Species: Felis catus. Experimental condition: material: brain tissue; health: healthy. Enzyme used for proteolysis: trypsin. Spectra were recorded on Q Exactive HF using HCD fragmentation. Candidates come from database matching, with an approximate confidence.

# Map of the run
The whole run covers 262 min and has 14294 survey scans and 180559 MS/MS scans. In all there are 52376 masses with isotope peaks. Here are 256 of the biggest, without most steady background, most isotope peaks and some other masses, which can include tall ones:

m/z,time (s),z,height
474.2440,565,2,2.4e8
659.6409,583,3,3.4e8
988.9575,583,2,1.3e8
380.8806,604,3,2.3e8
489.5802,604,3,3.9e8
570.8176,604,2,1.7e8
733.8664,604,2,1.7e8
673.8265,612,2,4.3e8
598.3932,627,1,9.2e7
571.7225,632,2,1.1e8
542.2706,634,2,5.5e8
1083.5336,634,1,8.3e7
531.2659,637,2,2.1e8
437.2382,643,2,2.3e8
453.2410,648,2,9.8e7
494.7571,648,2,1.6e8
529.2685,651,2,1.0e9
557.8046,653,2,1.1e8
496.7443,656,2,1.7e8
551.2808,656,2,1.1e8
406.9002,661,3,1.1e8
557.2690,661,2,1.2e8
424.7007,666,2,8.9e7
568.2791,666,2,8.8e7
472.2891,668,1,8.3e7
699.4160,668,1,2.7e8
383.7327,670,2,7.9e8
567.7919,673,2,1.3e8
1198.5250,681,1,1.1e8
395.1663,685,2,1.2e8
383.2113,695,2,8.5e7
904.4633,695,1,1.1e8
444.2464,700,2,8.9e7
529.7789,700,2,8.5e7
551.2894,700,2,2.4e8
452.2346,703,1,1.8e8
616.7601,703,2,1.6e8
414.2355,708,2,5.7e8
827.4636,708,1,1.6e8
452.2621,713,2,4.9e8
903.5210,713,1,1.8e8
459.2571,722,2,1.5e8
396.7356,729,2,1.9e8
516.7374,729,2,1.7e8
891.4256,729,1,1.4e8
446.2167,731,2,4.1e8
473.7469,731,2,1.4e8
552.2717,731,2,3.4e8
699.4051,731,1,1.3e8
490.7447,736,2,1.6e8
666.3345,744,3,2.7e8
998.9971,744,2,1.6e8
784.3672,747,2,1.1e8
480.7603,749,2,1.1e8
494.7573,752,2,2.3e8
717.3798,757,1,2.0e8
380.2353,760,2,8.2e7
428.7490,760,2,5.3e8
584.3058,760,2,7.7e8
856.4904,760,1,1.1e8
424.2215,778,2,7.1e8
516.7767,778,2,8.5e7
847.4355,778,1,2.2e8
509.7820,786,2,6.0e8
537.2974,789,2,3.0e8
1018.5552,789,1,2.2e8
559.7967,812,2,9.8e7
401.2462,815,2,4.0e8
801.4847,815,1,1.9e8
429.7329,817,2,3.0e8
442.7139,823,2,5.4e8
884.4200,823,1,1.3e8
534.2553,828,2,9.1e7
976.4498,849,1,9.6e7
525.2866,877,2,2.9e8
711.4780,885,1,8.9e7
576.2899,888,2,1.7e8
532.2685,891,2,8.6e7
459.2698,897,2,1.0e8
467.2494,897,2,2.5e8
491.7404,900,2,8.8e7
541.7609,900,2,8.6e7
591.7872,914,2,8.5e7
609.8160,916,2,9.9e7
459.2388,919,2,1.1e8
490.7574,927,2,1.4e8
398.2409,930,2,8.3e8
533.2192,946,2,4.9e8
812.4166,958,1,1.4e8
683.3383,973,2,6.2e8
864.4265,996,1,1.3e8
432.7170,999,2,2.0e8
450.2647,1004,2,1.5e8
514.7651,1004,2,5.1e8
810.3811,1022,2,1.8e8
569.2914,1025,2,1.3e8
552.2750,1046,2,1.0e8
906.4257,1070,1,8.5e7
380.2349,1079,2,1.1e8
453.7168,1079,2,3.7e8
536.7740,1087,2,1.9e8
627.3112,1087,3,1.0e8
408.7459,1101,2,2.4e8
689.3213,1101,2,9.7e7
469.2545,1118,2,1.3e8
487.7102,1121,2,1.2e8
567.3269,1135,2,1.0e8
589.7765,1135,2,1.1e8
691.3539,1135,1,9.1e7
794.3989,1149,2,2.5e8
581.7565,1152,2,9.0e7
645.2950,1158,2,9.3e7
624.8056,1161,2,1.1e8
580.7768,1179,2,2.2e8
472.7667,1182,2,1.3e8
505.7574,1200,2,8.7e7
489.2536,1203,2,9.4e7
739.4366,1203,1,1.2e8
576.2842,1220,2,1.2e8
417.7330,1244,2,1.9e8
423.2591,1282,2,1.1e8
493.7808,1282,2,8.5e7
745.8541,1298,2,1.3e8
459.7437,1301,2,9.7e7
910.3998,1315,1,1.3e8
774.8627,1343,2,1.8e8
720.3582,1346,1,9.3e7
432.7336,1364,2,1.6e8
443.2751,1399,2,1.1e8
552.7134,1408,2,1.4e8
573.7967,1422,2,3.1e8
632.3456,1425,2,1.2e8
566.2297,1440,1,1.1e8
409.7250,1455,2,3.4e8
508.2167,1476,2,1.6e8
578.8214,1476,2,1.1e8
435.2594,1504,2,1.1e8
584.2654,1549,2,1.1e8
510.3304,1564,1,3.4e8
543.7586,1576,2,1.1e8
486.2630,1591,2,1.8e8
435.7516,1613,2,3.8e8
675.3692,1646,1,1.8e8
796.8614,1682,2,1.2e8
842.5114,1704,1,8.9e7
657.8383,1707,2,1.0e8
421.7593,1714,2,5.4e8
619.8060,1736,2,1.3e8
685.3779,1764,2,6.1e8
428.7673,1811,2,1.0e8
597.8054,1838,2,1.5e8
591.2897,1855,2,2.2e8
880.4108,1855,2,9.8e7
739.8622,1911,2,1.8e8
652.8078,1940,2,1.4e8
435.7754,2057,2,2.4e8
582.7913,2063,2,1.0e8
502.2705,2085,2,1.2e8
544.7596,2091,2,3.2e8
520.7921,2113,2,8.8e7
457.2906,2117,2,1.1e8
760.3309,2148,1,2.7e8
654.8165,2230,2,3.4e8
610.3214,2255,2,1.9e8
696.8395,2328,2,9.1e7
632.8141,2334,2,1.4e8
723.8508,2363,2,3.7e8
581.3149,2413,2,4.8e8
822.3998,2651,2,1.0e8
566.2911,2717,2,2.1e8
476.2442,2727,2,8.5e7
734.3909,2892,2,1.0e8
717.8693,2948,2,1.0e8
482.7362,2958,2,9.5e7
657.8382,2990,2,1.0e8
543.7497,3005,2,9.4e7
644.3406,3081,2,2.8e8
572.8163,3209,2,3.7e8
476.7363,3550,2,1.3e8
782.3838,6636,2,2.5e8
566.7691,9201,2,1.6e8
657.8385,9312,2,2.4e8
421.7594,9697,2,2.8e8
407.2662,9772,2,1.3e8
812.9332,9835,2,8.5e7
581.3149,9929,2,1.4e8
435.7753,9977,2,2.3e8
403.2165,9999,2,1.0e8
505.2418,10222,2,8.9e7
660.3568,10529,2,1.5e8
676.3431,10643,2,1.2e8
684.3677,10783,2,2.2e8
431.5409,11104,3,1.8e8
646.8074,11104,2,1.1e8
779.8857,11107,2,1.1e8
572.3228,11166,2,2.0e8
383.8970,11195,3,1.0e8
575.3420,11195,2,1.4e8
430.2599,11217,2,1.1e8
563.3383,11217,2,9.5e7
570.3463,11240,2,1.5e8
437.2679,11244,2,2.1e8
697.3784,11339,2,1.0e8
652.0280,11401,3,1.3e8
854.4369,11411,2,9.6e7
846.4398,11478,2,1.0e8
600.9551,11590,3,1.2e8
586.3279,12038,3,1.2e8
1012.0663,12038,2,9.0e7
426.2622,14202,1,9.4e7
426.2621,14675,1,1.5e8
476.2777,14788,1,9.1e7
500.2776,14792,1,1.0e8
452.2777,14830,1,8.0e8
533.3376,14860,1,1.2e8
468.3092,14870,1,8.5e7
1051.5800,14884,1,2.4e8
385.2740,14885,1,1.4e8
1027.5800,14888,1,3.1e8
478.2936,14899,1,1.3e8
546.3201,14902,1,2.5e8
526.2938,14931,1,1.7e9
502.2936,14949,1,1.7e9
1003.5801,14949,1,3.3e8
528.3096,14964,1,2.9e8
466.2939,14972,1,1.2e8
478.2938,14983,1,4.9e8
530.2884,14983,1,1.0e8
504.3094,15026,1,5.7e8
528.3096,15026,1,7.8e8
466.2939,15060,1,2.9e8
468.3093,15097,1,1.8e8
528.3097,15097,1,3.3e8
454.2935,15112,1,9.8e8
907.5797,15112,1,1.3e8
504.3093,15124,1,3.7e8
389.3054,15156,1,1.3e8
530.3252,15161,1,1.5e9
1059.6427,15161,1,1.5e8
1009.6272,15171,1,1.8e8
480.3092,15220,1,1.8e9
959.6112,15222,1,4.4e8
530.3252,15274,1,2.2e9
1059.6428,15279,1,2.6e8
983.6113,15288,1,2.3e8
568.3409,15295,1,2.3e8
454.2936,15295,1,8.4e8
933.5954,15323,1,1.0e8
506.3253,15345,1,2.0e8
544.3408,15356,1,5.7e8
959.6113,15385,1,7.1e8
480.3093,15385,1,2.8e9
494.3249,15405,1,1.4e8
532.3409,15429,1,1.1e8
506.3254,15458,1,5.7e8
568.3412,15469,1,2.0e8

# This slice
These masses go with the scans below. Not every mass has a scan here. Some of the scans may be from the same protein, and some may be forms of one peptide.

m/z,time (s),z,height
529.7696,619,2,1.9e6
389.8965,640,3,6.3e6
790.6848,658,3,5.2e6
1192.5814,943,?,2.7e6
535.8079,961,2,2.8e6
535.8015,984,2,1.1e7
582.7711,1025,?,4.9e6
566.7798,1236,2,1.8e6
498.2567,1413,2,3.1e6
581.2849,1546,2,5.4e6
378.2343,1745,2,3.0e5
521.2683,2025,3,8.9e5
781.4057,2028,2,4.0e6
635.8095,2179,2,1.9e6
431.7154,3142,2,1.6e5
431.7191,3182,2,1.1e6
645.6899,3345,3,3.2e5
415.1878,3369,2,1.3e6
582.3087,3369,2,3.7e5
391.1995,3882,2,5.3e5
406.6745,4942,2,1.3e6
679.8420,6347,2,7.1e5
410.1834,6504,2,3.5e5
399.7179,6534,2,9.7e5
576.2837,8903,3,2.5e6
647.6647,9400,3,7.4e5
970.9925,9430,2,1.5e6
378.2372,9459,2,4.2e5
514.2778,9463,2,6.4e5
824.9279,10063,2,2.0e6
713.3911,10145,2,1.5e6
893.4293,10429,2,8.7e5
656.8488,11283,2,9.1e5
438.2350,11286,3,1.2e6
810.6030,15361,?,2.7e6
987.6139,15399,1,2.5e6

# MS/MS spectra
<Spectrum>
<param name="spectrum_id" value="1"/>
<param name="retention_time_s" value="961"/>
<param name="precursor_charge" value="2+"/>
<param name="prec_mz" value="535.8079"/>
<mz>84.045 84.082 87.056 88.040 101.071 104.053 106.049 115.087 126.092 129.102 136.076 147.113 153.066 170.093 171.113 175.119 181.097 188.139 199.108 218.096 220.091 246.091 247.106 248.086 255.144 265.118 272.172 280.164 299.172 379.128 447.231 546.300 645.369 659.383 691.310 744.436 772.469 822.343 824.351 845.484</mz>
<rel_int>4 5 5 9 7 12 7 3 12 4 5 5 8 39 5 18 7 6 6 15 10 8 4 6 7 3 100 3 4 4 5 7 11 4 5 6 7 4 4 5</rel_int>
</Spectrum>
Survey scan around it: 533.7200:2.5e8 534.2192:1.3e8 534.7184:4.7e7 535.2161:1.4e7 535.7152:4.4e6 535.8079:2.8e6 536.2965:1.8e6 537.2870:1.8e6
Ions assigned: 175.119 = y1+; 645.369 = y6+; 546.300 = y5+; 101.071 = a2+; 744.436 = y7+; 845.484 = y8+; 447.231 = y4+; 84.045 = immonium Q-NH3
Shortlist:
1) GAPTVVVSQGR (very strong)

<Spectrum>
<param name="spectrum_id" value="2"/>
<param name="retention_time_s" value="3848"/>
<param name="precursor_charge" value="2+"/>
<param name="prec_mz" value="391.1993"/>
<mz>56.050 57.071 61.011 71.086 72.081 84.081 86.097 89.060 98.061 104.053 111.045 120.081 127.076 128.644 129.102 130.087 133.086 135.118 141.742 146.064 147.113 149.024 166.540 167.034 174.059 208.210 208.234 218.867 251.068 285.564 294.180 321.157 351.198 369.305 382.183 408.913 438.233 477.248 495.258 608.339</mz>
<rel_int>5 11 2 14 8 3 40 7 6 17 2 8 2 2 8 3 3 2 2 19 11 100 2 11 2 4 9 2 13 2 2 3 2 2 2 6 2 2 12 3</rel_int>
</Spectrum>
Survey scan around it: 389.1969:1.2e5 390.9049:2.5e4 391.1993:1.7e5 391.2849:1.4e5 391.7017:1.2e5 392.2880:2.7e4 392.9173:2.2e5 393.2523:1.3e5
Ions assigned: 86.097 = immonium L/I; 146.064 = a1+; 104.053 = immonium M; 495.258 = y5+; 147.113 = y1+; 120.081 = immonium F; 129.102 = y1-H2O+; 84.081 = immonium K-NH3; 608.339 = y6+; 130.087 = y1-NH3+; 438.233 = y4+; 174.059 = b1+; 351.198 = y3+; 477.248 = y5-H2O+; 294.180 = y2+
Shortlist:
1) (+42.01)-MLGSGFK (very strong)

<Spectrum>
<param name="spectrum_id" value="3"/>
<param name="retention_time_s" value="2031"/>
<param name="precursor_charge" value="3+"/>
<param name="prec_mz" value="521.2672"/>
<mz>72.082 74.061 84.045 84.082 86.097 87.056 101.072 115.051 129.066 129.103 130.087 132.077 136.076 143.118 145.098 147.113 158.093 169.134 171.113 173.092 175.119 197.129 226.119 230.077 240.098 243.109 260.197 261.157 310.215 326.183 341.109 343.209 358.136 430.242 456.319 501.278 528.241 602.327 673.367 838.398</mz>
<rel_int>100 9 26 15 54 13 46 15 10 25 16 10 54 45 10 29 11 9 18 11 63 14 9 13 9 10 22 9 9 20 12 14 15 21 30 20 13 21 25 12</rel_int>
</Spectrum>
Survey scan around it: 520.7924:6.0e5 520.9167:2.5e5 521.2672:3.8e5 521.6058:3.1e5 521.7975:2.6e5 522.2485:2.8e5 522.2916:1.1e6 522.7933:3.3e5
Ions assigned: 72.082 = immonium V; 175.119 = y1+; 136.076 = immonium Y; 101.072 = immonium Q; 143.118 = a2+; 84.045 = immonium Q-NH3; 673.367 = y7+; 430.242 = y4+; 602.327 = y6+; 501.278 = y5+; 326.183 = y3-NH3+; 171.113 = b2+; 358.136 = internal-DNQ; 343.209 = y3+; 230.077 = internal-DN; 528.241 = b5+; 87.056 = immonium N; 158.093 = y1-NH3+; 173.092 = internal-AT; 243.109 = internal-NQ; 145.098 = internal-AT-CO; 74.061 = immonium T
Shortlist:
1) AVDNQVYVATASPAR (very strong)

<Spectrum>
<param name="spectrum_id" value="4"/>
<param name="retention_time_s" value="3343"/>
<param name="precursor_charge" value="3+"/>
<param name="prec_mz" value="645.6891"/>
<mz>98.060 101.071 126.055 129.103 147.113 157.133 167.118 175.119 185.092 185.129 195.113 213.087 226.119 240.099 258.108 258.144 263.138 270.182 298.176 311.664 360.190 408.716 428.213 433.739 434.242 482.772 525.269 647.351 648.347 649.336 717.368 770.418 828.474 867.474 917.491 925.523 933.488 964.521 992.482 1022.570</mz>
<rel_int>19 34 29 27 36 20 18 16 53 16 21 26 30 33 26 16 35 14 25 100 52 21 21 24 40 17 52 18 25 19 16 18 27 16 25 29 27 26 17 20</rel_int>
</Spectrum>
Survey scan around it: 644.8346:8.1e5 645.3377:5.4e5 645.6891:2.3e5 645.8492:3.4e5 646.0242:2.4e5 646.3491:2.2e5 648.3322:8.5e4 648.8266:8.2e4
Ions assigned: 525.269 = b6+; 925.523 = y9+; 828.474 = y8+; 917.491 = y19++; 428.213 = b5+; 1022.570 = y10+; 175.119 = y1+; 258.144 = a3+
Shortlist:
1) TPSAAPPPPPPPPPPPAPPR (strong)

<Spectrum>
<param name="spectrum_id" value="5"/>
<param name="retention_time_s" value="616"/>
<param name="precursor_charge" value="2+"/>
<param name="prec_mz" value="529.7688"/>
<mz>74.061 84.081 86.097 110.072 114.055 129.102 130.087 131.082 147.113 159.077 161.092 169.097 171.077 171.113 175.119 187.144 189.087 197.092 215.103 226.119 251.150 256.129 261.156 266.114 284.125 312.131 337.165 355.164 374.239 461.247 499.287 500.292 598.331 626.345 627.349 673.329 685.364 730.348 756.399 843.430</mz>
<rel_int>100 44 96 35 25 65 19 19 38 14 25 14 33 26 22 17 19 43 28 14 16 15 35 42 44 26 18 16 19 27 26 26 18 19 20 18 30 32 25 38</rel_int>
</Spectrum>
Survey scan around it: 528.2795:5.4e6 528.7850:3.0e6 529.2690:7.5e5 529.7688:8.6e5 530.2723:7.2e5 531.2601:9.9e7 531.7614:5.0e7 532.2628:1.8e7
Ions assigned: 74.061 = immonium T; 86.097 = immonium L/I; 730.348 = y8+; 461.247 = y5+; 171.113 = b2+; 175.119 = y1+; 673.329 = y7+; 337.165 = y7++
Shortlist:
1) LGSAGPDAGTGR (strong)

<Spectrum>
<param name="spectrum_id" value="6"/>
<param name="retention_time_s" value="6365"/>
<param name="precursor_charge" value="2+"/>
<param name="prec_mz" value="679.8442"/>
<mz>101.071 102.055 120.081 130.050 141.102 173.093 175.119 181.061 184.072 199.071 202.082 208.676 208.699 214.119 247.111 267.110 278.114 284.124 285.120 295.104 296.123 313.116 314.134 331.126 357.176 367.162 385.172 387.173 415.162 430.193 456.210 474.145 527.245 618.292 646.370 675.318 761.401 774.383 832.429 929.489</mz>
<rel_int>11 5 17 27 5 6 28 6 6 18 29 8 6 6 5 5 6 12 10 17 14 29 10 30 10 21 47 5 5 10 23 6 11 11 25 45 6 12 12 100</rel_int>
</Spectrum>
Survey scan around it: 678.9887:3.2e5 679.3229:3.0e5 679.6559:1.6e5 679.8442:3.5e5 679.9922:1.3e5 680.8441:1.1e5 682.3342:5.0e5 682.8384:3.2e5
Ions assigned: 929.489 = y8+; 331.126 = b3+; 202.082 = internal-SN; 313.116 = b3-H2O+; 175.119 = y1+; 130.050 = b1+; 646.370 = y5+; 199.071 = b2-H2O+; 284.124 = internal-PAD; 832.429 = y7+; 527.245 = b5+; 430.193 = b4+; 184.072 = internal-SN-H2O; 761.401 = y6+; 214.119 = internal-NV; 102.055 = a1+; 415.162 = internal-PADM
Shortlist:
1) (+42.01)-SSNVPADMINLR (very strong)

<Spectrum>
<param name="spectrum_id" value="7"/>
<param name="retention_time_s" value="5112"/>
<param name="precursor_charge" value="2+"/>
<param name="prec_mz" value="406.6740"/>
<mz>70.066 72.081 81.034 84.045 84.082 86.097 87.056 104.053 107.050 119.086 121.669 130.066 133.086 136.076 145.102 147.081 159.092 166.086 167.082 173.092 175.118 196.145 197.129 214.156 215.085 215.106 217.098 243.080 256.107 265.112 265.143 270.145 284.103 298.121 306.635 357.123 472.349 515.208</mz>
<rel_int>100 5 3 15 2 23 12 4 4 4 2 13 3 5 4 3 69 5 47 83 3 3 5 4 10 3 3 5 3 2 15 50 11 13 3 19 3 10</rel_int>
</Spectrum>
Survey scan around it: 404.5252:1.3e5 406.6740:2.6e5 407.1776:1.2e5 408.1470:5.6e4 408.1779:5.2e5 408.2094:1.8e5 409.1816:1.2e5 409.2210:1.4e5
Ions assigned: 70.066 = immonium P; 173.092 = y2+; 159.092 = immonium W; 270.145 = y3+; 357.123 = b3+; 84.045 = a1+; 87.056 = immonium N; 215.085 = a2+; 243.080 = b2+; 104.053 = immonium M
Shortlist:
1) (-17.03)-QMNWPPG (strong)

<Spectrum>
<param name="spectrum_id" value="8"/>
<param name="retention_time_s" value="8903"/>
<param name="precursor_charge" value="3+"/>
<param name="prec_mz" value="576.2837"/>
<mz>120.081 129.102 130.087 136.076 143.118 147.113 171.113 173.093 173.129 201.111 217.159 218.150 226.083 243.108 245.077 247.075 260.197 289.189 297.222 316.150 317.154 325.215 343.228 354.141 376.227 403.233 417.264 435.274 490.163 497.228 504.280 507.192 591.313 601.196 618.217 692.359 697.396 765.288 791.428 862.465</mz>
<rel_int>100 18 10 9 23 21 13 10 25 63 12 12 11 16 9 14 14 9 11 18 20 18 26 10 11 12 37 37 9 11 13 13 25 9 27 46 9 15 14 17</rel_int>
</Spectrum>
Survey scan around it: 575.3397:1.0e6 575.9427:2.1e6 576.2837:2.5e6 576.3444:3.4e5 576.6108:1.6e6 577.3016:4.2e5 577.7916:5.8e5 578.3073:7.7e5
Ions assigned: none
Shortlist: no reliable match

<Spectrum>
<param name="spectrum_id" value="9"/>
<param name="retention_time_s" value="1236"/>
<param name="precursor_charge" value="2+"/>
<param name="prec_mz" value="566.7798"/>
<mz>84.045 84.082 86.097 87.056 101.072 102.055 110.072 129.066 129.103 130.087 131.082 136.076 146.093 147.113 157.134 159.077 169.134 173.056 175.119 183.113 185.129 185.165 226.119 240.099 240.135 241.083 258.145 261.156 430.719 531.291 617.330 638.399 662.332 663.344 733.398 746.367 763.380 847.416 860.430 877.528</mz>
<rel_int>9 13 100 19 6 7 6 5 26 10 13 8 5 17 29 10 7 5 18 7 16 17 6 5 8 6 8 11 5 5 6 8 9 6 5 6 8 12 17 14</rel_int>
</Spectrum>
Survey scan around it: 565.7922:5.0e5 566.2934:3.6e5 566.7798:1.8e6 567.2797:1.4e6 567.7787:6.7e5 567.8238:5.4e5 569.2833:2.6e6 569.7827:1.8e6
Ions assigned: 86.097 = immonium L/I; 87.056 = immonium N; 175.119 = y1+; 860.430 = y7+; 131.082 = a2+; 159.077 = b2+; 84.045 = immonium Q-NH3; 662.332 = y5+; 763.380 = y6+; 101.072 = immonium Q; 430.719 = y7++; 531.291 = y4+
Shortlist:
1) SANPTMQLDR (very strong)

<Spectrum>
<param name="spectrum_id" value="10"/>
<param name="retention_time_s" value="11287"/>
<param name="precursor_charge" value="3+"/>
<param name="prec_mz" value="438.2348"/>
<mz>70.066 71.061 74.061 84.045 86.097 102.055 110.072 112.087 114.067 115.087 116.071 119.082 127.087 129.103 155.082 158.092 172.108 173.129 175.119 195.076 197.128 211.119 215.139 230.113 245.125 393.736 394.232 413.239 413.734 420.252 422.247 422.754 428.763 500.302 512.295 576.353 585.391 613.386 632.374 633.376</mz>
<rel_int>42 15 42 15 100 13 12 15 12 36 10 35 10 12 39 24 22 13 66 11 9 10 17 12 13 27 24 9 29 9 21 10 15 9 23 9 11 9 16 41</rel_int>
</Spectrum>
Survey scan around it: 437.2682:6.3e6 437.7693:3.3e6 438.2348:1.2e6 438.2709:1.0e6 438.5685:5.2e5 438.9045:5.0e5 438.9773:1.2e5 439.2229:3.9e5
Ions assigned: 86.097 = immonium L/I; 175.119 = y1+; 74.061 = a1+; 158.092 = y1-NH3+; 512.295 = y4+; 84.045 = immonium E-H2O; 112.087 = immonium R-NH3; 102.055 = immonium E; 230.113 = b2+; 110.072 = immonium H
Shortlist:
1) TQLEESISHIR (strong)

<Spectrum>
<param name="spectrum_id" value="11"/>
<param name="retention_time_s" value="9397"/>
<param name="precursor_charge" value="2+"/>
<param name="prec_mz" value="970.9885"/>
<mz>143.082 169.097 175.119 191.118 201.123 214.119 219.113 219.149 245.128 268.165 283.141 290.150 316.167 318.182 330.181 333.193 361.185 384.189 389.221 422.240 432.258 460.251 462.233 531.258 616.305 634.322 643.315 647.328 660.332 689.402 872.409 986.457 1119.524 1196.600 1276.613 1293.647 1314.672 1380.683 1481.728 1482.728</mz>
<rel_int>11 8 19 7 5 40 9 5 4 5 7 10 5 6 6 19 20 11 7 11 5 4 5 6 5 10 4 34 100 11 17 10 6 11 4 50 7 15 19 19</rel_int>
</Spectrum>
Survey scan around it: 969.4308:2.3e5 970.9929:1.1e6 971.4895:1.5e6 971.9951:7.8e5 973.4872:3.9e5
Ions assigned: 660.332 = y6+; 1293.647 = y12+; 214.119 = b3+; 647.328 = y12++; 361.185 = b4+; 333.193 = a4+; 1482.728 = y14+ iso1; 175.119 = y1+; 1481.728 = y14+; 872.409 = y8+; 1380.683 = y13+; 143.082 = b2+; 422.240 = internal-PPIN; 1196.600 = y11+; 634.322 = internal-PPINPD; 290.150 = y2+; 986.457 = y9+; 219.113 = internal-AF; 191.118 = internal-AF-CO; 389.221 = internal-AAFV; 318.182 = internal-AFV; 201.123 = internal-VT; 432.258 = a5+; 462.233 = y4+; 643.315 = y6-NH3+; 460.251 = b5+; 1276.613 = y12-NH3+
Shortlist:
1) AAAFVTSPPINPDPTTADR (very strong)

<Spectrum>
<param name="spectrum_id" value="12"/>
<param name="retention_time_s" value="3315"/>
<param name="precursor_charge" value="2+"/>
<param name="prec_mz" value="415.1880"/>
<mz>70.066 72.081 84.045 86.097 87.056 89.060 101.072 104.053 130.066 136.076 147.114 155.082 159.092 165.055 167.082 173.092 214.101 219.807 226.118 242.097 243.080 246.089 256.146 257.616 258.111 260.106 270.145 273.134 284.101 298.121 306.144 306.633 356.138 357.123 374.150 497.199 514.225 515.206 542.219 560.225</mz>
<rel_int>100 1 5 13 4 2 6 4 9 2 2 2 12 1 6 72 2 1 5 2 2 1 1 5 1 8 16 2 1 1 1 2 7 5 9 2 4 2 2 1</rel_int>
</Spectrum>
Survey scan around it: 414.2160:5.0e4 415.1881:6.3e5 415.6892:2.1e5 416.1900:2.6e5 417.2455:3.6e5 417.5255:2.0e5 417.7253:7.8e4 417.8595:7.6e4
Against scan 7, this peptide measures about 17.03 Da heavier. The peaks in common include that scan's y2+ and y3+. Moved by the same mass: scan 7's b2+ to 260.106, b3+ to 374.150.
Ions assigned: 70.066 = immonium P; 173.092 = y2+; 270.145 = y3+; 159.092 = immonium W; 374.150 = b3+; 260.106 = b2+; 356.138 = b3-H2O+; 101.072 = a1+; 84.045 = immonium Q-NH3; 357.123 = b3-NH3+; 104.053 = immonium M; 87.056 = immonium N; 243.080 = b2-NH3+; 242.097 = b2-H2O+; 155.082 = y2-H2O+; 542.219 = b4-H2O+; 560.225 = b4+; 246.089 = internal-MN
Shortlist:
1) QMNWPPG (strong)

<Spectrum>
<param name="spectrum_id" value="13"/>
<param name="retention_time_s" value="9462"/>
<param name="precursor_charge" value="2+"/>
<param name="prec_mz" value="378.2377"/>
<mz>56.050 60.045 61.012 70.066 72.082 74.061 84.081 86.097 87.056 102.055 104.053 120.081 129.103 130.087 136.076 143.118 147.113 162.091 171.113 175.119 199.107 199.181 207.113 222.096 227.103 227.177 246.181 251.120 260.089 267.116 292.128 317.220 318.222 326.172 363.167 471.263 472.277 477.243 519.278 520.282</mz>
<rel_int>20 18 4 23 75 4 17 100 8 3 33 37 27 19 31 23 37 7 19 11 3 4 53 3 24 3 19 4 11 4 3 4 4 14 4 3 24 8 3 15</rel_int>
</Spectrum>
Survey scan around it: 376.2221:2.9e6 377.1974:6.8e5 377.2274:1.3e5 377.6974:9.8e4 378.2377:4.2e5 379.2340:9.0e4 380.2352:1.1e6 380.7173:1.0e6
Ions assigned: 86.097 = immonium L/I; 72.082 = immonium V; 147.113 = y1+; 129.103 = y1-H2O+; 472.277 = y4+; 227.103 = internal-PE; 70.066 = immonium P; 143.118 = a2+; 246.181 = y2+; 171.113 = b2+; 130.087 = y1-NH3+; 84.081 = immonium K-NH3; 326.172 = internal-PEV; 102.055 = immonium E; 199.107 = internal-PE-CO
Shortlist:
1) VAIPEVK (very weak)

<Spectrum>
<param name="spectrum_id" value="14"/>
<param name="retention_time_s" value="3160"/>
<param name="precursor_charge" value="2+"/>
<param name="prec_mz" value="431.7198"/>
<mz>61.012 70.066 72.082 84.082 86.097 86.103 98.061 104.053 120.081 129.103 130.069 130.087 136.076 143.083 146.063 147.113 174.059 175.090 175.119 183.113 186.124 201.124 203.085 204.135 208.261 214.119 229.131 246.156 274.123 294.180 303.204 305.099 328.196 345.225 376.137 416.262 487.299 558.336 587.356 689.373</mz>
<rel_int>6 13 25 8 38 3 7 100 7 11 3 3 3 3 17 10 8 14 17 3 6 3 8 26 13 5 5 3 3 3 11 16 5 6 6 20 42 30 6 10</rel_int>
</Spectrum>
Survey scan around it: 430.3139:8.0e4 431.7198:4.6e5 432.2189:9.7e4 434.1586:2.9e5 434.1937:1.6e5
Ions assigned: 104.053 = immonium M; 487.299 = y5+; 558.336 = y6+; 72.082 = immonium V; 416.262 = y4+; 175.119 = y1+; 146.063 = a1+; 305.099 = b2+; 175.090 = internal-MA-CO; 689.373 = y7+; 203.085 = internal-MA; 174.059 = b1+; 376.137 = b3+; 345.225 = y3+; 328.196 = y3-NH3+; 214.119 = internal-AAA; 229.131 = y2-NH3+; 274.123 = internal-MAA; 246.156 = y2+; 143.083 = internal-AA
Shortlist:
1) (+42.01)-MMAAAVAR (very strong)

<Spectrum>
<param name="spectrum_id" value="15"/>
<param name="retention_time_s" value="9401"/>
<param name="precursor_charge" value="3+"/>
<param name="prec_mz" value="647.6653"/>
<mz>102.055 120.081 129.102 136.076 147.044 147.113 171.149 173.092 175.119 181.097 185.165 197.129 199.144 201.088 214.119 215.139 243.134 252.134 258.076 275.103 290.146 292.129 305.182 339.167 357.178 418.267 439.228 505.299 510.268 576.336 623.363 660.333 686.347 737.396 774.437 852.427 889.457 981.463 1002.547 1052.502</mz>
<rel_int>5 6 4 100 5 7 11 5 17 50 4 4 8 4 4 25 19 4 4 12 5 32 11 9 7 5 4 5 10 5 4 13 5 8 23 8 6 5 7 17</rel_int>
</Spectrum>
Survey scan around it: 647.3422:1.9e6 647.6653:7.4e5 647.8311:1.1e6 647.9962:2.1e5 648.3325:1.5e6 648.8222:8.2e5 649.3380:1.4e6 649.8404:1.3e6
The same neutral mass as scan 11, at another charge and at about the same time. Recurring here: scan 11's b3+, y1+, y2+ and y6+.
Ions assigned: 181.097 = y3++; 175.119 = y1+; 660.333 = y6+; 120.081 = immonium F; 290.146 = y2+; 214.119 = b3+
Shortlist:
1) AAAFVTSPPINPDPTTADR (strong)

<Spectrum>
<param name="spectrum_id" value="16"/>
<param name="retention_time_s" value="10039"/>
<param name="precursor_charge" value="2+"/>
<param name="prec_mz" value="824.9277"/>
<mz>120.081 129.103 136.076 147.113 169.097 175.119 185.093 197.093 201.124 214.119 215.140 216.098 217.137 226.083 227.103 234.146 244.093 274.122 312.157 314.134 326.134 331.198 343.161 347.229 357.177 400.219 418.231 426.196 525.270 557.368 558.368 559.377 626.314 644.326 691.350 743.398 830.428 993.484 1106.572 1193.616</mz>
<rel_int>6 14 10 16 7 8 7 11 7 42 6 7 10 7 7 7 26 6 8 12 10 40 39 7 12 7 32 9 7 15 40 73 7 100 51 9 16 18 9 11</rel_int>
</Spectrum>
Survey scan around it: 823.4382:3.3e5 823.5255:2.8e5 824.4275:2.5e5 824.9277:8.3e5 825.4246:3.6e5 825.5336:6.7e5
Ions assigned: 644.326 = y6+; 214.119 = b2+; 331.198 = y3+; 343.161 = b3+; 418.231 = y4+; 244.093 = internal-NE; 993.484 = y9+; 830.428 = y8+; 147.113 = y1+; 129.103 = y1-H2O+; 314.134 = internal-PES; 357.177 = internal-NEL; 1193.616 = y11+; 197.093 = b2-NH3+; 136.076 = immonium Y; 326.134 = b3-NH3+; 743.398 = y7+; 1106.572 = y10+; 226.083 = internal-NE-H2O; 525.270 = b5-H2O+; 216.098 = internal-NE-CO; 626.314 = y6-H2O+; 185.093 = internal-SP; 227.103 = internal-PE; 234.146 = y2+; 201.124 = internal-LS; 400.219 = y4-H2O+
Shortlist:
1) VNELSLYSVPESPSK (very strong)

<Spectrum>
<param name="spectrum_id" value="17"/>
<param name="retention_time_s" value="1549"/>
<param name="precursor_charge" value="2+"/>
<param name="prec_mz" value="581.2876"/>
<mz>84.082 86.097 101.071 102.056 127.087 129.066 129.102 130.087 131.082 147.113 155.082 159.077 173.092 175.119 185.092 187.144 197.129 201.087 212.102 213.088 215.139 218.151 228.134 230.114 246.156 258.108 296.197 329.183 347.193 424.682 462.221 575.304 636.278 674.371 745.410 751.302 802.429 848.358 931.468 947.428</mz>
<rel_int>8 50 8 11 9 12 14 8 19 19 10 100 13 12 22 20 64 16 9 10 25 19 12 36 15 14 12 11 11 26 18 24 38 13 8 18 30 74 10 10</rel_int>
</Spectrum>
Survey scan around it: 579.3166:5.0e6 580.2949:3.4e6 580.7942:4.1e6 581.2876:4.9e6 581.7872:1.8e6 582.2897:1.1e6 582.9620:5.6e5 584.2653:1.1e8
Ions assigned: 848.358 = y7+; 197.129 = b2-H2O+; 86.097 = immonium L/I; 636.278 = y5+; 424.682 = y7++; 215.139 = b2+; 185.092 = internal-PD-CO; 187.144 = a2+; 751.302 = y6+; 201.087 = internal-EA; 246.156 = y2+; 173.092 = internal-EA-CO; 175.119 = y1+; 296.197 = b3-H2O+; 102.056 = immonium E; 213.088 = internal-PD; 947.428 = y8+
Shortlist:
1) ITVPDTC(+57.02)EAR (very strong)

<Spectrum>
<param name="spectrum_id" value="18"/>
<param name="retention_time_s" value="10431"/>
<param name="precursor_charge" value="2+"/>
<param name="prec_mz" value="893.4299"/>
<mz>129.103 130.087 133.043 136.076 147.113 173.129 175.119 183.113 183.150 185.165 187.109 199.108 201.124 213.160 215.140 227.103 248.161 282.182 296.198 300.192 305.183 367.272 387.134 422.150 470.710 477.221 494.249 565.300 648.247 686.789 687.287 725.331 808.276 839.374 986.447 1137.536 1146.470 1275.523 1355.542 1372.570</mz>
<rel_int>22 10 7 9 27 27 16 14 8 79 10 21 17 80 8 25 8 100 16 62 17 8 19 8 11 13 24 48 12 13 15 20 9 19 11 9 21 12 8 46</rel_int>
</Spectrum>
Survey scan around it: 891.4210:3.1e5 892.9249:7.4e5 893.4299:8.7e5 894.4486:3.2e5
Ions assigned: 282.182 = b3-H2O+; 213.160 = b2+; 185.165 = a2+; 300.192 = b3+; 565.300 = y5+; 1372.570 = y11+; 147.113 = y1+; 173.129 = internal-SL-CO; 227.103 = internal-PE; 129.103 = y1-H2O+; 199.108 = internal-PE-CO; 1146.470 = y9+; 725.331 = y6+; 839.374 = y7+; 387.134 = internal-PEC(+57.02); 201.124 = internal-SL; 305.183 = y3+; 687.287 = y11++ iso1; 183.113 = internal-SL-H2O; 686.789 = y11++; 1275.523 = y10+; 648.247 = internal-PEC(+57.02)FN; 986.447 = y8+; 187.109 = internal-VS; 130.087 = y1-NH3+; 808.276 = internal-PEC(+57.02)FNC(+57.02); 136.076 = immonium Y; 248.161 = y2+; 422.150 = internal-C(+57.02)FN; 1355.542 = y11-NH3+; 133.043 = immonium C(cam)
Shortlist:
1) IVSLPEC(+57.02)FNC(+57.02)PYGTK via the M+1 peak (very strong)

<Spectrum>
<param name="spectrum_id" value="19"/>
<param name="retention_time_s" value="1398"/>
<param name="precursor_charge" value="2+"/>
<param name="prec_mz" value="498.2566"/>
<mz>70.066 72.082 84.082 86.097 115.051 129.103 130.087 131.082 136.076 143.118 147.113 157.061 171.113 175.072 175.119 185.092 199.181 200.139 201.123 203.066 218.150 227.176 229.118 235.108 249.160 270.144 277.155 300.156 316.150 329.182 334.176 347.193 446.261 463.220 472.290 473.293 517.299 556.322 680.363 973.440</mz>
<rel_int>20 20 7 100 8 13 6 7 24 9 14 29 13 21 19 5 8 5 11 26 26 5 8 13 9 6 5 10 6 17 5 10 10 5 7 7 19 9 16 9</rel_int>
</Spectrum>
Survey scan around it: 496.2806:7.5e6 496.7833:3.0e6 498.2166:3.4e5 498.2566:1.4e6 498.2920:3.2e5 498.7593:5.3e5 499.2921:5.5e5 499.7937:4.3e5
Ions assigned: 86.097 = immonium L/I; 218.150 = y2+; 203.066 = b2+; 136.076 = immonium Y; 175.072 = a2+; 72.082 = immonium V; 517.299 = y5+; 329.182 = y3-H2O+; 680.363 = y6+; 147.113 = y1+; 129.103 = y1-H2O+; 235.108 = internal-YA; 171.113 = internal-AV; 201.123 = y2-NH3+; 347.193 = y3+; 300.156 = internal-AVE; 446.261 = y4+; 143.118 = internal-AV-CO; 249.160 = internal-LY-CO; 229.118 = internal-DL; 84.082 = immonium K-NH3; 316.150 = b3+; 130.087 = y1-NH3+; 334.176 = internal-YAV; 200.139 = y2-H2O+; 277.155 = internal-LY; 463.220 = internal-DLYA
Shortlist:
1) SDLYAVEAK (very strong)

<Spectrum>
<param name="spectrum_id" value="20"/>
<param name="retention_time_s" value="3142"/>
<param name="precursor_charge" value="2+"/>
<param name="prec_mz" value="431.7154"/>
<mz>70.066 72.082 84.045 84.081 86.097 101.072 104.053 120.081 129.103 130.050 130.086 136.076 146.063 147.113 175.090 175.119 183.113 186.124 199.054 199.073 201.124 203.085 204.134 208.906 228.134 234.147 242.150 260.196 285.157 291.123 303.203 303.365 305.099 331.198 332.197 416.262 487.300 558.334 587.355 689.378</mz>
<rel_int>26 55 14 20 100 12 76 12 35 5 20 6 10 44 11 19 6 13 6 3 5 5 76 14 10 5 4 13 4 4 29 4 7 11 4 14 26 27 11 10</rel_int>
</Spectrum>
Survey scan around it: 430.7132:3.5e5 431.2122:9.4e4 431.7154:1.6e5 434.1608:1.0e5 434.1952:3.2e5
Same precursor as scan 14 and at about the same time. Recurring here: scan 14's b2+, y1+, y4+, y5+, y6+ and y7+.
Ions assigned: 104.053 = immonium M; 72.082 = immonium V; 558.334 = y6+; 487.300 = y5+; 175.119 = y1+; 416.262 = y4+; 146.063 = a1+; 689.378 = y7+; 305.099 = b2+; 242.150 = internal-AAV
Shortlist:
1) (+42.01)-MMAAAVAR (very strong)

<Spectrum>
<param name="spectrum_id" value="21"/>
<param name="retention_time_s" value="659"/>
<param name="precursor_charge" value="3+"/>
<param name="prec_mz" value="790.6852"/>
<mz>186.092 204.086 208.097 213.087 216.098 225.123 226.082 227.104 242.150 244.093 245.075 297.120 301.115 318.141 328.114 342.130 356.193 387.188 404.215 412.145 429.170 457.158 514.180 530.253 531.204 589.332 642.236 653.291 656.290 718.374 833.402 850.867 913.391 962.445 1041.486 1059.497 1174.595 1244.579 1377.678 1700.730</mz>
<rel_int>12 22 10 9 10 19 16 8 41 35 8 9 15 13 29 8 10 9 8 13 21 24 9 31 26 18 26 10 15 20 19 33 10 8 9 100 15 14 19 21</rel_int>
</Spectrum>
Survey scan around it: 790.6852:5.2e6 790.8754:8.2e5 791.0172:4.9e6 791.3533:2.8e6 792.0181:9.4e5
Ions assigned: 1059.497 = y9+; 242.150 = b2+; 244.093 = internal-NE; 850.867 = y15++; 530.253 = y9++; 328.114 = internal-PDD; 642.236 = internal-PDDEGQ; 457.158 = internal-PDDE; 1700.730 = y15+; 718.374 = y6+; 225.123 = b2-NH3+; 833.402 = y7+; 589.332 = y5+; 226.082 = internal-NE-H2O; 656.290 = internal-PEDEGK; 301.115 = internal-NEG; 1244.579 = y11+; 216.098 = internal-NE-CO; 356.193 = b3+; 653.291 = b6-NH3+; 213.087 = internal-PD; 1041.486 = y9-H2O+; 514.180 = internal-PDDEG; 387.188 = y3-NH3+; 342.130 = internal-PED; 404.215 = y3+; 962.445 = y8+; 245.075 = internal-DE; 227.104 = internal-PE
Shortlist:
1) LQNEGQPDDEGQPEDEGKQEK (very strong)

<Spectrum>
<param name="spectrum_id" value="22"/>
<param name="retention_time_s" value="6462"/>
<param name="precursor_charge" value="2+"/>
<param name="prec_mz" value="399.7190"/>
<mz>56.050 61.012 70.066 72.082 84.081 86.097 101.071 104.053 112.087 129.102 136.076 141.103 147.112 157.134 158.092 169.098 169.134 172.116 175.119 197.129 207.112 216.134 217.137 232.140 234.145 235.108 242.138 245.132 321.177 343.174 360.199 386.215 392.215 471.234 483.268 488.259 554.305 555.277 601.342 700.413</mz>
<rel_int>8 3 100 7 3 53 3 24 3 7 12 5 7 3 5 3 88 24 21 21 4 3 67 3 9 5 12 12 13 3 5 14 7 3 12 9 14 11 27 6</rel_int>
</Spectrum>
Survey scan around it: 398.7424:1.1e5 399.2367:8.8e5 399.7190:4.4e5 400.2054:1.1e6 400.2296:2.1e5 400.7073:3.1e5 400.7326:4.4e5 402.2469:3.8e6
Ions assigned: 70.066 = immonium P; 217.137 = a2+; 86.097 = immonium L/I; 104.053 = immonium M; 175.119 = y1+; 554.305 = y6+; 386.215 = y4+; 483.268 = y5+; 245.132 = b2+; 242.138 = y5++; 141.103 = internal-AP-CO; 158.092 = y1-NH3+; 232.140 = y2+; 112.087 = immonium R-NH3; 343.174 = y7++; 169.098 = internal-AP
Shortlist:
1) IMAPPGGR (very strong)

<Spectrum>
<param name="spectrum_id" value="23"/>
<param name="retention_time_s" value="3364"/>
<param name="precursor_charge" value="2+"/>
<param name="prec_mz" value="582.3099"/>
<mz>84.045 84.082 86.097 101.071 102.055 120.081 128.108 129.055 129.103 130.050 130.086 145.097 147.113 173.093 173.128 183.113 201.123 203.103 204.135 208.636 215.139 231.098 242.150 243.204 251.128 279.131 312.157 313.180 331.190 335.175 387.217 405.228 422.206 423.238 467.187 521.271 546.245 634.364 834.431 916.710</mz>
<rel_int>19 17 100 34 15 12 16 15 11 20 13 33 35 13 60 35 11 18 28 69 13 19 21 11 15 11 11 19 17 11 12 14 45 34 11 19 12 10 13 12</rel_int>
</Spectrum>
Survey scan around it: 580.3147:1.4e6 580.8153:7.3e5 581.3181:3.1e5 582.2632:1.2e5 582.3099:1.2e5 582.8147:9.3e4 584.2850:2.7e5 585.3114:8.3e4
Ions assigned: 86.097 = immonium L/I; 173.128 = a2+; 422.206 = y4+; 147.113 = y1+; 183.113 = b2-H2O+; 204.135 = y2+; 84.045 = immonium E-H2O; 521.271 = y5+; 231.098 = internal-TE; 203.103 = internal-TE-CO; 84.082 = immonium K-NH3; 102.055 = immonium E; 130.086 = y1-NH3+; 834.431 = y8+; 335.175 = y3+; 312.157 = b3-H2O+; 129.103 = y1-H2O+; 201.123 = b2+; 634.364 = y6+
Shortlist:
1) VTEAEIVSMGK (very strong)

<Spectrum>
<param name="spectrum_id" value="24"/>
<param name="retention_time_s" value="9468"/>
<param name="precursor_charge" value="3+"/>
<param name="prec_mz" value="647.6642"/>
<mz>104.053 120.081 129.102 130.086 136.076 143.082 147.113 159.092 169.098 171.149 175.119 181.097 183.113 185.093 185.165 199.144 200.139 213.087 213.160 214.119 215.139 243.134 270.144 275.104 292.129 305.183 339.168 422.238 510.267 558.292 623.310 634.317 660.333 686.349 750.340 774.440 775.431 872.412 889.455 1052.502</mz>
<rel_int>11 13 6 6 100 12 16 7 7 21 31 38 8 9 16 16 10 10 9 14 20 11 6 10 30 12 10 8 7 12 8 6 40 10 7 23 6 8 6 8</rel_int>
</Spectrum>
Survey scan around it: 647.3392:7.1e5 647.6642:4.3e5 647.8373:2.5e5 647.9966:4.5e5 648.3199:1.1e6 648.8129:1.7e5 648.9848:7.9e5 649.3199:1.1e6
The same precursor as scan 15. Recurring here: scan 15's b3+, y1+, y3++ and y6+.
Ions assigned: 660.333 = y6+; 181.097 = y3++; 175.119 = y1+; 214.119 = b3+; 120.081 = immonium F; 143.082 = b2+; 872.412 = y8+; 422.238 = internal-PPIN; 634.317 = internal-PPINPD
Shortlist:
1) AAAFVTSPPINPDPTTADR (strong)

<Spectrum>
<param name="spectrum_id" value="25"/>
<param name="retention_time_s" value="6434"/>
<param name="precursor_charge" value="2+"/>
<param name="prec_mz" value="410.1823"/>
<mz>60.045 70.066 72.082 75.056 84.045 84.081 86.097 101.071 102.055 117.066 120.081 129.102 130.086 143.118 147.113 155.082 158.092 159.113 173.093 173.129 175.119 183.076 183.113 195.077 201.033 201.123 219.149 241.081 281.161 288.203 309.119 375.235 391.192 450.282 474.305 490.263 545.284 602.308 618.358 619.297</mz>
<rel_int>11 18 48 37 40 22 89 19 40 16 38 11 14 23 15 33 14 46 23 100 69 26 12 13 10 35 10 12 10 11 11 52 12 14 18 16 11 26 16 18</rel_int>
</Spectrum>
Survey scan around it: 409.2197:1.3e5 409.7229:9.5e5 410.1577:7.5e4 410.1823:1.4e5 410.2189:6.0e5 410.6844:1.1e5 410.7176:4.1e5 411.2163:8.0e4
Ions assigned: 86.097 = immonium L/I; 175.119 = y1+; 602.308 = y5+; 70.066 = immonium P; 158.092 = y1-NH3+; 288.203 = y2+; 545.284 = y4+
Shortlist:
1) GC(+57.02)GPC(+57.02)LR (moderate)

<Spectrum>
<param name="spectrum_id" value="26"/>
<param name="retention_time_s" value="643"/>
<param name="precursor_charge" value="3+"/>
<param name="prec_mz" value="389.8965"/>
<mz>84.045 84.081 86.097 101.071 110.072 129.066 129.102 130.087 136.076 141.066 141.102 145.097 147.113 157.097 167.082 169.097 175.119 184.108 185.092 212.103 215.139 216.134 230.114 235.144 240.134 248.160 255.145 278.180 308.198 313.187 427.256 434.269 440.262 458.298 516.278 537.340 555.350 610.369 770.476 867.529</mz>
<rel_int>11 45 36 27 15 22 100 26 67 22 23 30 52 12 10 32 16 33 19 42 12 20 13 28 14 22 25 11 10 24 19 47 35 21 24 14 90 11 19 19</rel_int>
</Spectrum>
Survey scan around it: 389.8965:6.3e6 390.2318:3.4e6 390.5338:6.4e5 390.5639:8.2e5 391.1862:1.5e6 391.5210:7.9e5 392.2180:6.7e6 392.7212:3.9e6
Ions assigned: 129.102 = y1-H2O+; 555.350 = y5+; 147.113 = y1+; 434.269 = y8++; 84.081 = immonium K-NH3; 212.103 = b3-H2O+; 86.097 = immonium L/I; 169.097 = internal-AP; 101.071 = a2+; 130.087 = y1-NH3+; 313.187 = internal-PSK; 141.102 = internal-AP-CO; 129.066 = b2+; 248.160 = y2+; 458.298 = y4+; 216.134 = internal-SK; 770.476 = y7+; 185.092 = internal-PS; 867.529 = y8+; 537.340 = y5-H2O+; 230.114 = b3+; 157.097 = internal-PS-CO; 215.139 = internal-LT; 278.180 = y5++; 167.082 = internal-PS-H2O; 308.198 = internal-PPL
Shortlist:
1) AGTAPSKPPLTK (very strong)

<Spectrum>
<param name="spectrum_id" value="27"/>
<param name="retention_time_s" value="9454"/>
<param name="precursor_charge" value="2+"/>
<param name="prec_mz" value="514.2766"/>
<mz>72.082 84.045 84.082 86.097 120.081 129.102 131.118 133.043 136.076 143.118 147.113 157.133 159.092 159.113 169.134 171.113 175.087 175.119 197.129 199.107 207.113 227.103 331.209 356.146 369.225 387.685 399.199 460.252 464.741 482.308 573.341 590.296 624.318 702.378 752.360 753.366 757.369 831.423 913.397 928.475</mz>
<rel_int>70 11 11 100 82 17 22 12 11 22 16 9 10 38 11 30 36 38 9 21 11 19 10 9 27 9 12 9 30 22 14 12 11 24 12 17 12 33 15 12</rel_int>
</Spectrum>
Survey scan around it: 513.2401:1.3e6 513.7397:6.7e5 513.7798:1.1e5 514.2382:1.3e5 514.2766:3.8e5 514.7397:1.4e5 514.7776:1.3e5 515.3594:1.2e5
Ions assigned: 86.097 = immonium L/I; 72.082 = immonium V; 175.119 = y1+; 831.423 = y7+; 464.741 = y8++; 702.378 = y6+; 199.107 = internal-PE-CO; 227.103 = internal-PE; 573.341 = y5+; 928.475 = y8+; 169.134 = a2+; 84.045 = immonium E-H2O; 331.209 = y3+; 197.129 = b2+; 460.252 = y4+; 356.146 = internal-PEE
Shortlist:
1) VPEELEGVR (very strong)

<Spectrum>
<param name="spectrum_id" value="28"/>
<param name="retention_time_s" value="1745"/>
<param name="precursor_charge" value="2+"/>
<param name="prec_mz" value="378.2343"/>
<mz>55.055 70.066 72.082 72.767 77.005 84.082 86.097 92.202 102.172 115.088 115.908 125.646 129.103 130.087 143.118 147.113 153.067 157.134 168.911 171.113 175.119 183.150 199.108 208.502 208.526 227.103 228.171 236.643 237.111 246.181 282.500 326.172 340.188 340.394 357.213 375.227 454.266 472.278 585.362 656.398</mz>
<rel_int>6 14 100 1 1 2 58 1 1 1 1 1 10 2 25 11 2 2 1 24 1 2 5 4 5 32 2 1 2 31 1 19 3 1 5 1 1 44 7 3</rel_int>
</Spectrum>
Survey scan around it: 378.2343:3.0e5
Ions assigned: 72.082 = immonium V; 86.097 = immonium L/I; 472.278 = y4+; 227.103 = internal-PE; 246.181 = y2+; 143.118 = a2+; 171.113 = b2+; 326.172 = internal-PEV; 70.066 = immonium P; 147.113 = y1+; 129.103 = y1-H2O+; 585.362 = y5+; 199.108 = internal-PE-CO; 357.213 = y3-H2O+; 656.398 = y6+; 340.188 = internal-IPE; 228.171 = y2-H2O+; 84.082 = immonium K-NH3; 130.087 = y1-NH3+; 375.227 = y3+; 454.266 = y4-H2O+; 236.643 = y4++
Shortlist:
1) VAIPEVK (very strong)

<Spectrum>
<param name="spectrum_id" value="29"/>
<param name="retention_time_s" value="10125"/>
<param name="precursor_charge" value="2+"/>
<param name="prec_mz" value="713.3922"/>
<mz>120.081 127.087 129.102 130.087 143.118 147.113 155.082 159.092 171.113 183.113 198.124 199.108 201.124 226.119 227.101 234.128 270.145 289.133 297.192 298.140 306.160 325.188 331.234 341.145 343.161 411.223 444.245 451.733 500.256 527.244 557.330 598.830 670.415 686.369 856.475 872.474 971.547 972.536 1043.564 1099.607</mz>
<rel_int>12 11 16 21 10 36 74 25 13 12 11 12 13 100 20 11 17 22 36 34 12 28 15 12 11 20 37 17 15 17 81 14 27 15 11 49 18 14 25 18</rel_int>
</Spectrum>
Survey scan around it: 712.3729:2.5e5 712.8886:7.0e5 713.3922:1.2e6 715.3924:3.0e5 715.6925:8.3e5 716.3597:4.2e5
Ions assigned: 226.119 = internal-PGA; 557.330 = y5+; 872.474 = y8+; 147.113 = y1+; 298.140 = internal-PEA; 325.188 = internal-PGAV; 670.415 = y6+; 130.087 = y1-NH3+; 411.223 = internal-IPEA; 971.547 = y9+; 1099.607 = y11+; 527.244 = internal-PGAVSD; 129.102 = y1-H2O+; 331.234 = y3+; 598.830 = y12++; 201.124 = a2+; 341.145 = internal-DPGA
Shortlist:
1) LDPGAVSDIPEAIK via the M+1 peak (very strong)

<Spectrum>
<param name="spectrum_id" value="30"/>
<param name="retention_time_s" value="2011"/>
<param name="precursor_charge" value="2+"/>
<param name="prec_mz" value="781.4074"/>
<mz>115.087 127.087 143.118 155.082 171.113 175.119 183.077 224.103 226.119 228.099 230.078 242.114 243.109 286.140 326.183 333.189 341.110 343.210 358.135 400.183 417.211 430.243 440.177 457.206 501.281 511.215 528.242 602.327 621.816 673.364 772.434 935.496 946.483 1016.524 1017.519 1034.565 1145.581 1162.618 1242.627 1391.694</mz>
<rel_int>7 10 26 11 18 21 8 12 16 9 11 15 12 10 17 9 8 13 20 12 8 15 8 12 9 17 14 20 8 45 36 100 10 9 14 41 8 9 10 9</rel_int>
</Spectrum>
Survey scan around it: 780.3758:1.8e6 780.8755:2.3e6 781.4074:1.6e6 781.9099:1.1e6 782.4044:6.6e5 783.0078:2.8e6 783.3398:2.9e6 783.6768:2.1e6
The same neutral mass as scan 3, in a different charge state and at about the same time. The peaks in common include that scan's b2+, b5+, y1+, y3+, y4+, y5+, y6+ and y7+.
Ions assigned: 935.496 = y9+; 673.364 = y7+; 1034.565 = y10+; 772.434 = y8+; 143.118 = a2+; 175.119 = y1+; 358.135 = internal-DNQ; 602.327 = y6+; 171.113 = b2+; 511.215 = b5-NH3+; 326.183 = y3-NH3+; 430.243 = y4+; 528.242 = b5+; 343.210 = y3+; 243.109 = internal-NQ; 400.183 = b4+; 457.206 = internal-VDNQ; 230.078 = internal-DN; 286.140 = b3+; 501.281 = y5+; 1391.694 = y13+; 1162.618 = y11+
Shortlist:
1) AVDNQVYVATASPAR (very strong)

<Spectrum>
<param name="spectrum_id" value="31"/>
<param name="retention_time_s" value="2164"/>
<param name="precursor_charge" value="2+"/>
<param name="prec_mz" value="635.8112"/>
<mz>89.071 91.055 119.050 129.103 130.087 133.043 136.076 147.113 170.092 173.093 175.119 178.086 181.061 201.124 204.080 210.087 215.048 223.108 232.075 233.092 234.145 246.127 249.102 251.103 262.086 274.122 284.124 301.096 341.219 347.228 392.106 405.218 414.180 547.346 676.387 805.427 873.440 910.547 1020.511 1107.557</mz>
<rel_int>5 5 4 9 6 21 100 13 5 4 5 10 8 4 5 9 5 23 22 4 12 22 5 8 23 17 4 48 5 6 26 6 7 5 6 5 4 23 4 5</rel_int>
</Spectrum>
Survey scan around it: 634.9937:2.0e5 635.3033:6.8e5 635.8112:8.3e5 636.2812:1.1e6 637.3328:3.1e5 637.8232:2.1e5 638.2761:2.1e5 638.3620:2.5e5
Ions assigned: 136.076 = immonium Y; 223.108 = a2+; 147.113 = y1+; 234.145 = y2+; 129.103 = y1-H2O+; 251.103 = b2+; 347.228 = y3+; 130.087 = y1-NH3+; 676.387 = y6+; 547.346 = y5+; 1107.557 = y10+; 805.427 = y7+; 233.092 = b2-H2O+; 1020.511 = y9+
Shortlist:
1) YSNTEESLLSK (very strong)

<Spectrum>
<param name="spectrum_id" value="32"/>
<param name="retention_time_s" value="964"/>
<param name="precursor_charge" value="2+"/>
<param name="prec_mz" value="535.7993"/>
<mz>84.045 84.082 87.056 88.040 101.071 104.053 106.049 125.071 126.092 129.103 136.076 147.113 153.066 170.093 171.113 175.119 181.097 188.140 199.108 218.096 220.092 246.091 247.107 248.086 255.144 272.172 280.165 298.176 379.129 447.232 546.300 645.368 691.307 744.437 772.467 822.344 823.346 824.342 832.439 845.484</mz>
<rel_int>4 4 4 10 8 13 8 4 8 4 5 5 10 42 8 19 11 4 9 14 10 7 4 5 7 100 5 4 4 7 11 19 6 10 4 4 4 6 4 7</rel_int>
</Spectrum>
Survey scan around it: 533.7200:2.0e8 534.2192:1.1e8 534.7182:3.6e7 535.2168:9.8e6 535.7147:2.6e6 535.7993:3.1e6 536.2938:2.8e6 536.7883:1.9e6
Same precursor as scan 1 and at about the same time. Recurring here: that scan's y1+, y4+, y5+, y6+, y7+ and y8+.
Ions assigned: 175.119 = y1+; 645.368 = y6+; 546.300 = y5+; 744.437 = y7+; 101.071 = a2+; 447.232 = y4+; 845.484 = y8+; 84.045 = immonium Q-NH3
Shortlist:
1) GAPTVVVSQGR (very strong)

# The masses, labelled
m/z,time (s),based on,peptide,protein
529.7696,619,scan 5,LGSAGPDAGTGR,WNK1
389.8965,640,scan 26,AGTAPSKPPLTK,WNK1
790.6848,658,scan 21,LQNEGQPDDEGQPEDEGKQEK,TCEAL5
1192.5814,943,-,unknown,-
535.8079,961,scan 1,GAPTVVVSQGR,DPYSL4
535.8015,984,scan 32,GAPTVVVSQGR,DPYSL4
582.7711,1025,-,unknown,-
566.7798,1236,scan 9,SANPTMQLDR,LGALS3
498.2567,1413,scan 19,SDLYAVEAK,NIT2
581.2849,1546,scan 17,ITVPDTC(+57.02)EAR,PI4KA
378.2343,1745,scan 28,VAIPEVK,WNK1
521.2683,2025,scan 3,AVDNQVYVATASPAR,NIT2
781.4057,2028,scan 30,AVDNQVYVATASPAR,NIT2
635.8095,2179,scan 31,YSNTEESLLSK,PI4KA
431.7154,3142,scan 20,(+42.01)-MMAAAVAR,PI4KA
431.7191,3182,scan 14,(+42.01)-MMAAAVAR,PI4KA
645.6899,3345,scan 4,TPSAAPPPPPPPPPPPAPPR,FAM171A2
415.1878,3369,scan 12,QMNWPPG,HINT1
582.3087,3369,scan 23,VTEAEIVSMGK,FLNB
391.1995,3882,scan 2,(+42.01)-MLGSGFK,IST1
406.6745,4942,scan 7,(-17.03)-QMNWPPG,HINT1
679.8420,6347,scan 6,(+42.01)-SSNVPADMINLR,UBL3
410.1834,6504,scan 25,GC(+57.02)GPC(+57.02)LR (uncertain),"TXNL1, if the peptide is right"
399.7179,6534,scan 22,IMAPPGGR,DPYSL4
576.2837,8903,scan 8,unknown,-
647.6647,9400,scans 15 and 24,AAAFVTSPPINPDPTTADR,DPYSL4
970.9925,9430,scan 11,AAAFVTSPPINPDPTTADR,DPYSL4
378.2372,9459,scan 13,VAIPEVK (only a guess),"WNK1, if the peptide is right"
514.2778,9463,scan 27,VPEELEGVR,PI4KA
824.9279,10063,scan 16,VNELSLYSVPESPSK,APOO
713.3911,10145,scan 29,LDPGAVSDIPEAIK via the M+1 peak,PI4KA
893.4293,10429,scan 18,IVSLPEC(+57.02)FNC(+57.02)PYGTK via the M+1 peak,NIT2
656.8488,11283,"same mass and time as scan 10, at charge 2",TQLEESISHIR,APOO
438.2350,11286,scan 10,TQLEESISHIR,APOO
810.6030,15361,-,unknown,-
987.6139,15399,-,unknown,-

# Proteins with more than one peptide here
- Scans 1, 11, 15, 22, 24 and 32: 3 peptides of Dihydropyrimidinase like 4 (DPYSL4, A0ABI7X607). These scans cover residues 385-403, 528-538 and 645-652 of its 659 residues.
- Scans 3, 18, 19 and 30: 3 peptides of Omega-amidase NIT2 (NIT2, A0ABI7X8I0). These scans cover residues 36-50, 194-208 and 264-272 of its 274 residues.
- Scans 5, 26 and 28: 3 peptides of non-specific serine/threonine protein kinase (WNK1, A0ABI7XGW1). These scans cover residues 39-50, 448-454 and 2247-2258 of its 2952 residues. Scan 13 may belong here too.
- Scans 10 and 16: 2 peptides of MICOS complex subunit (APOO, A0ABI7VXA9). These scans cover residues 55-69 and 76-86 of its 216 residues.
- Scans 14, 17, 20, 27, 29 and 31: 5 peptides of 1-phosphatidylinositol 4-kinase (PI4KA, A0ABI8ADM1). These scans cover residues 1-8, 203-213, 225-233, 1067-1076 and 1604-1617 of its 2128 residues.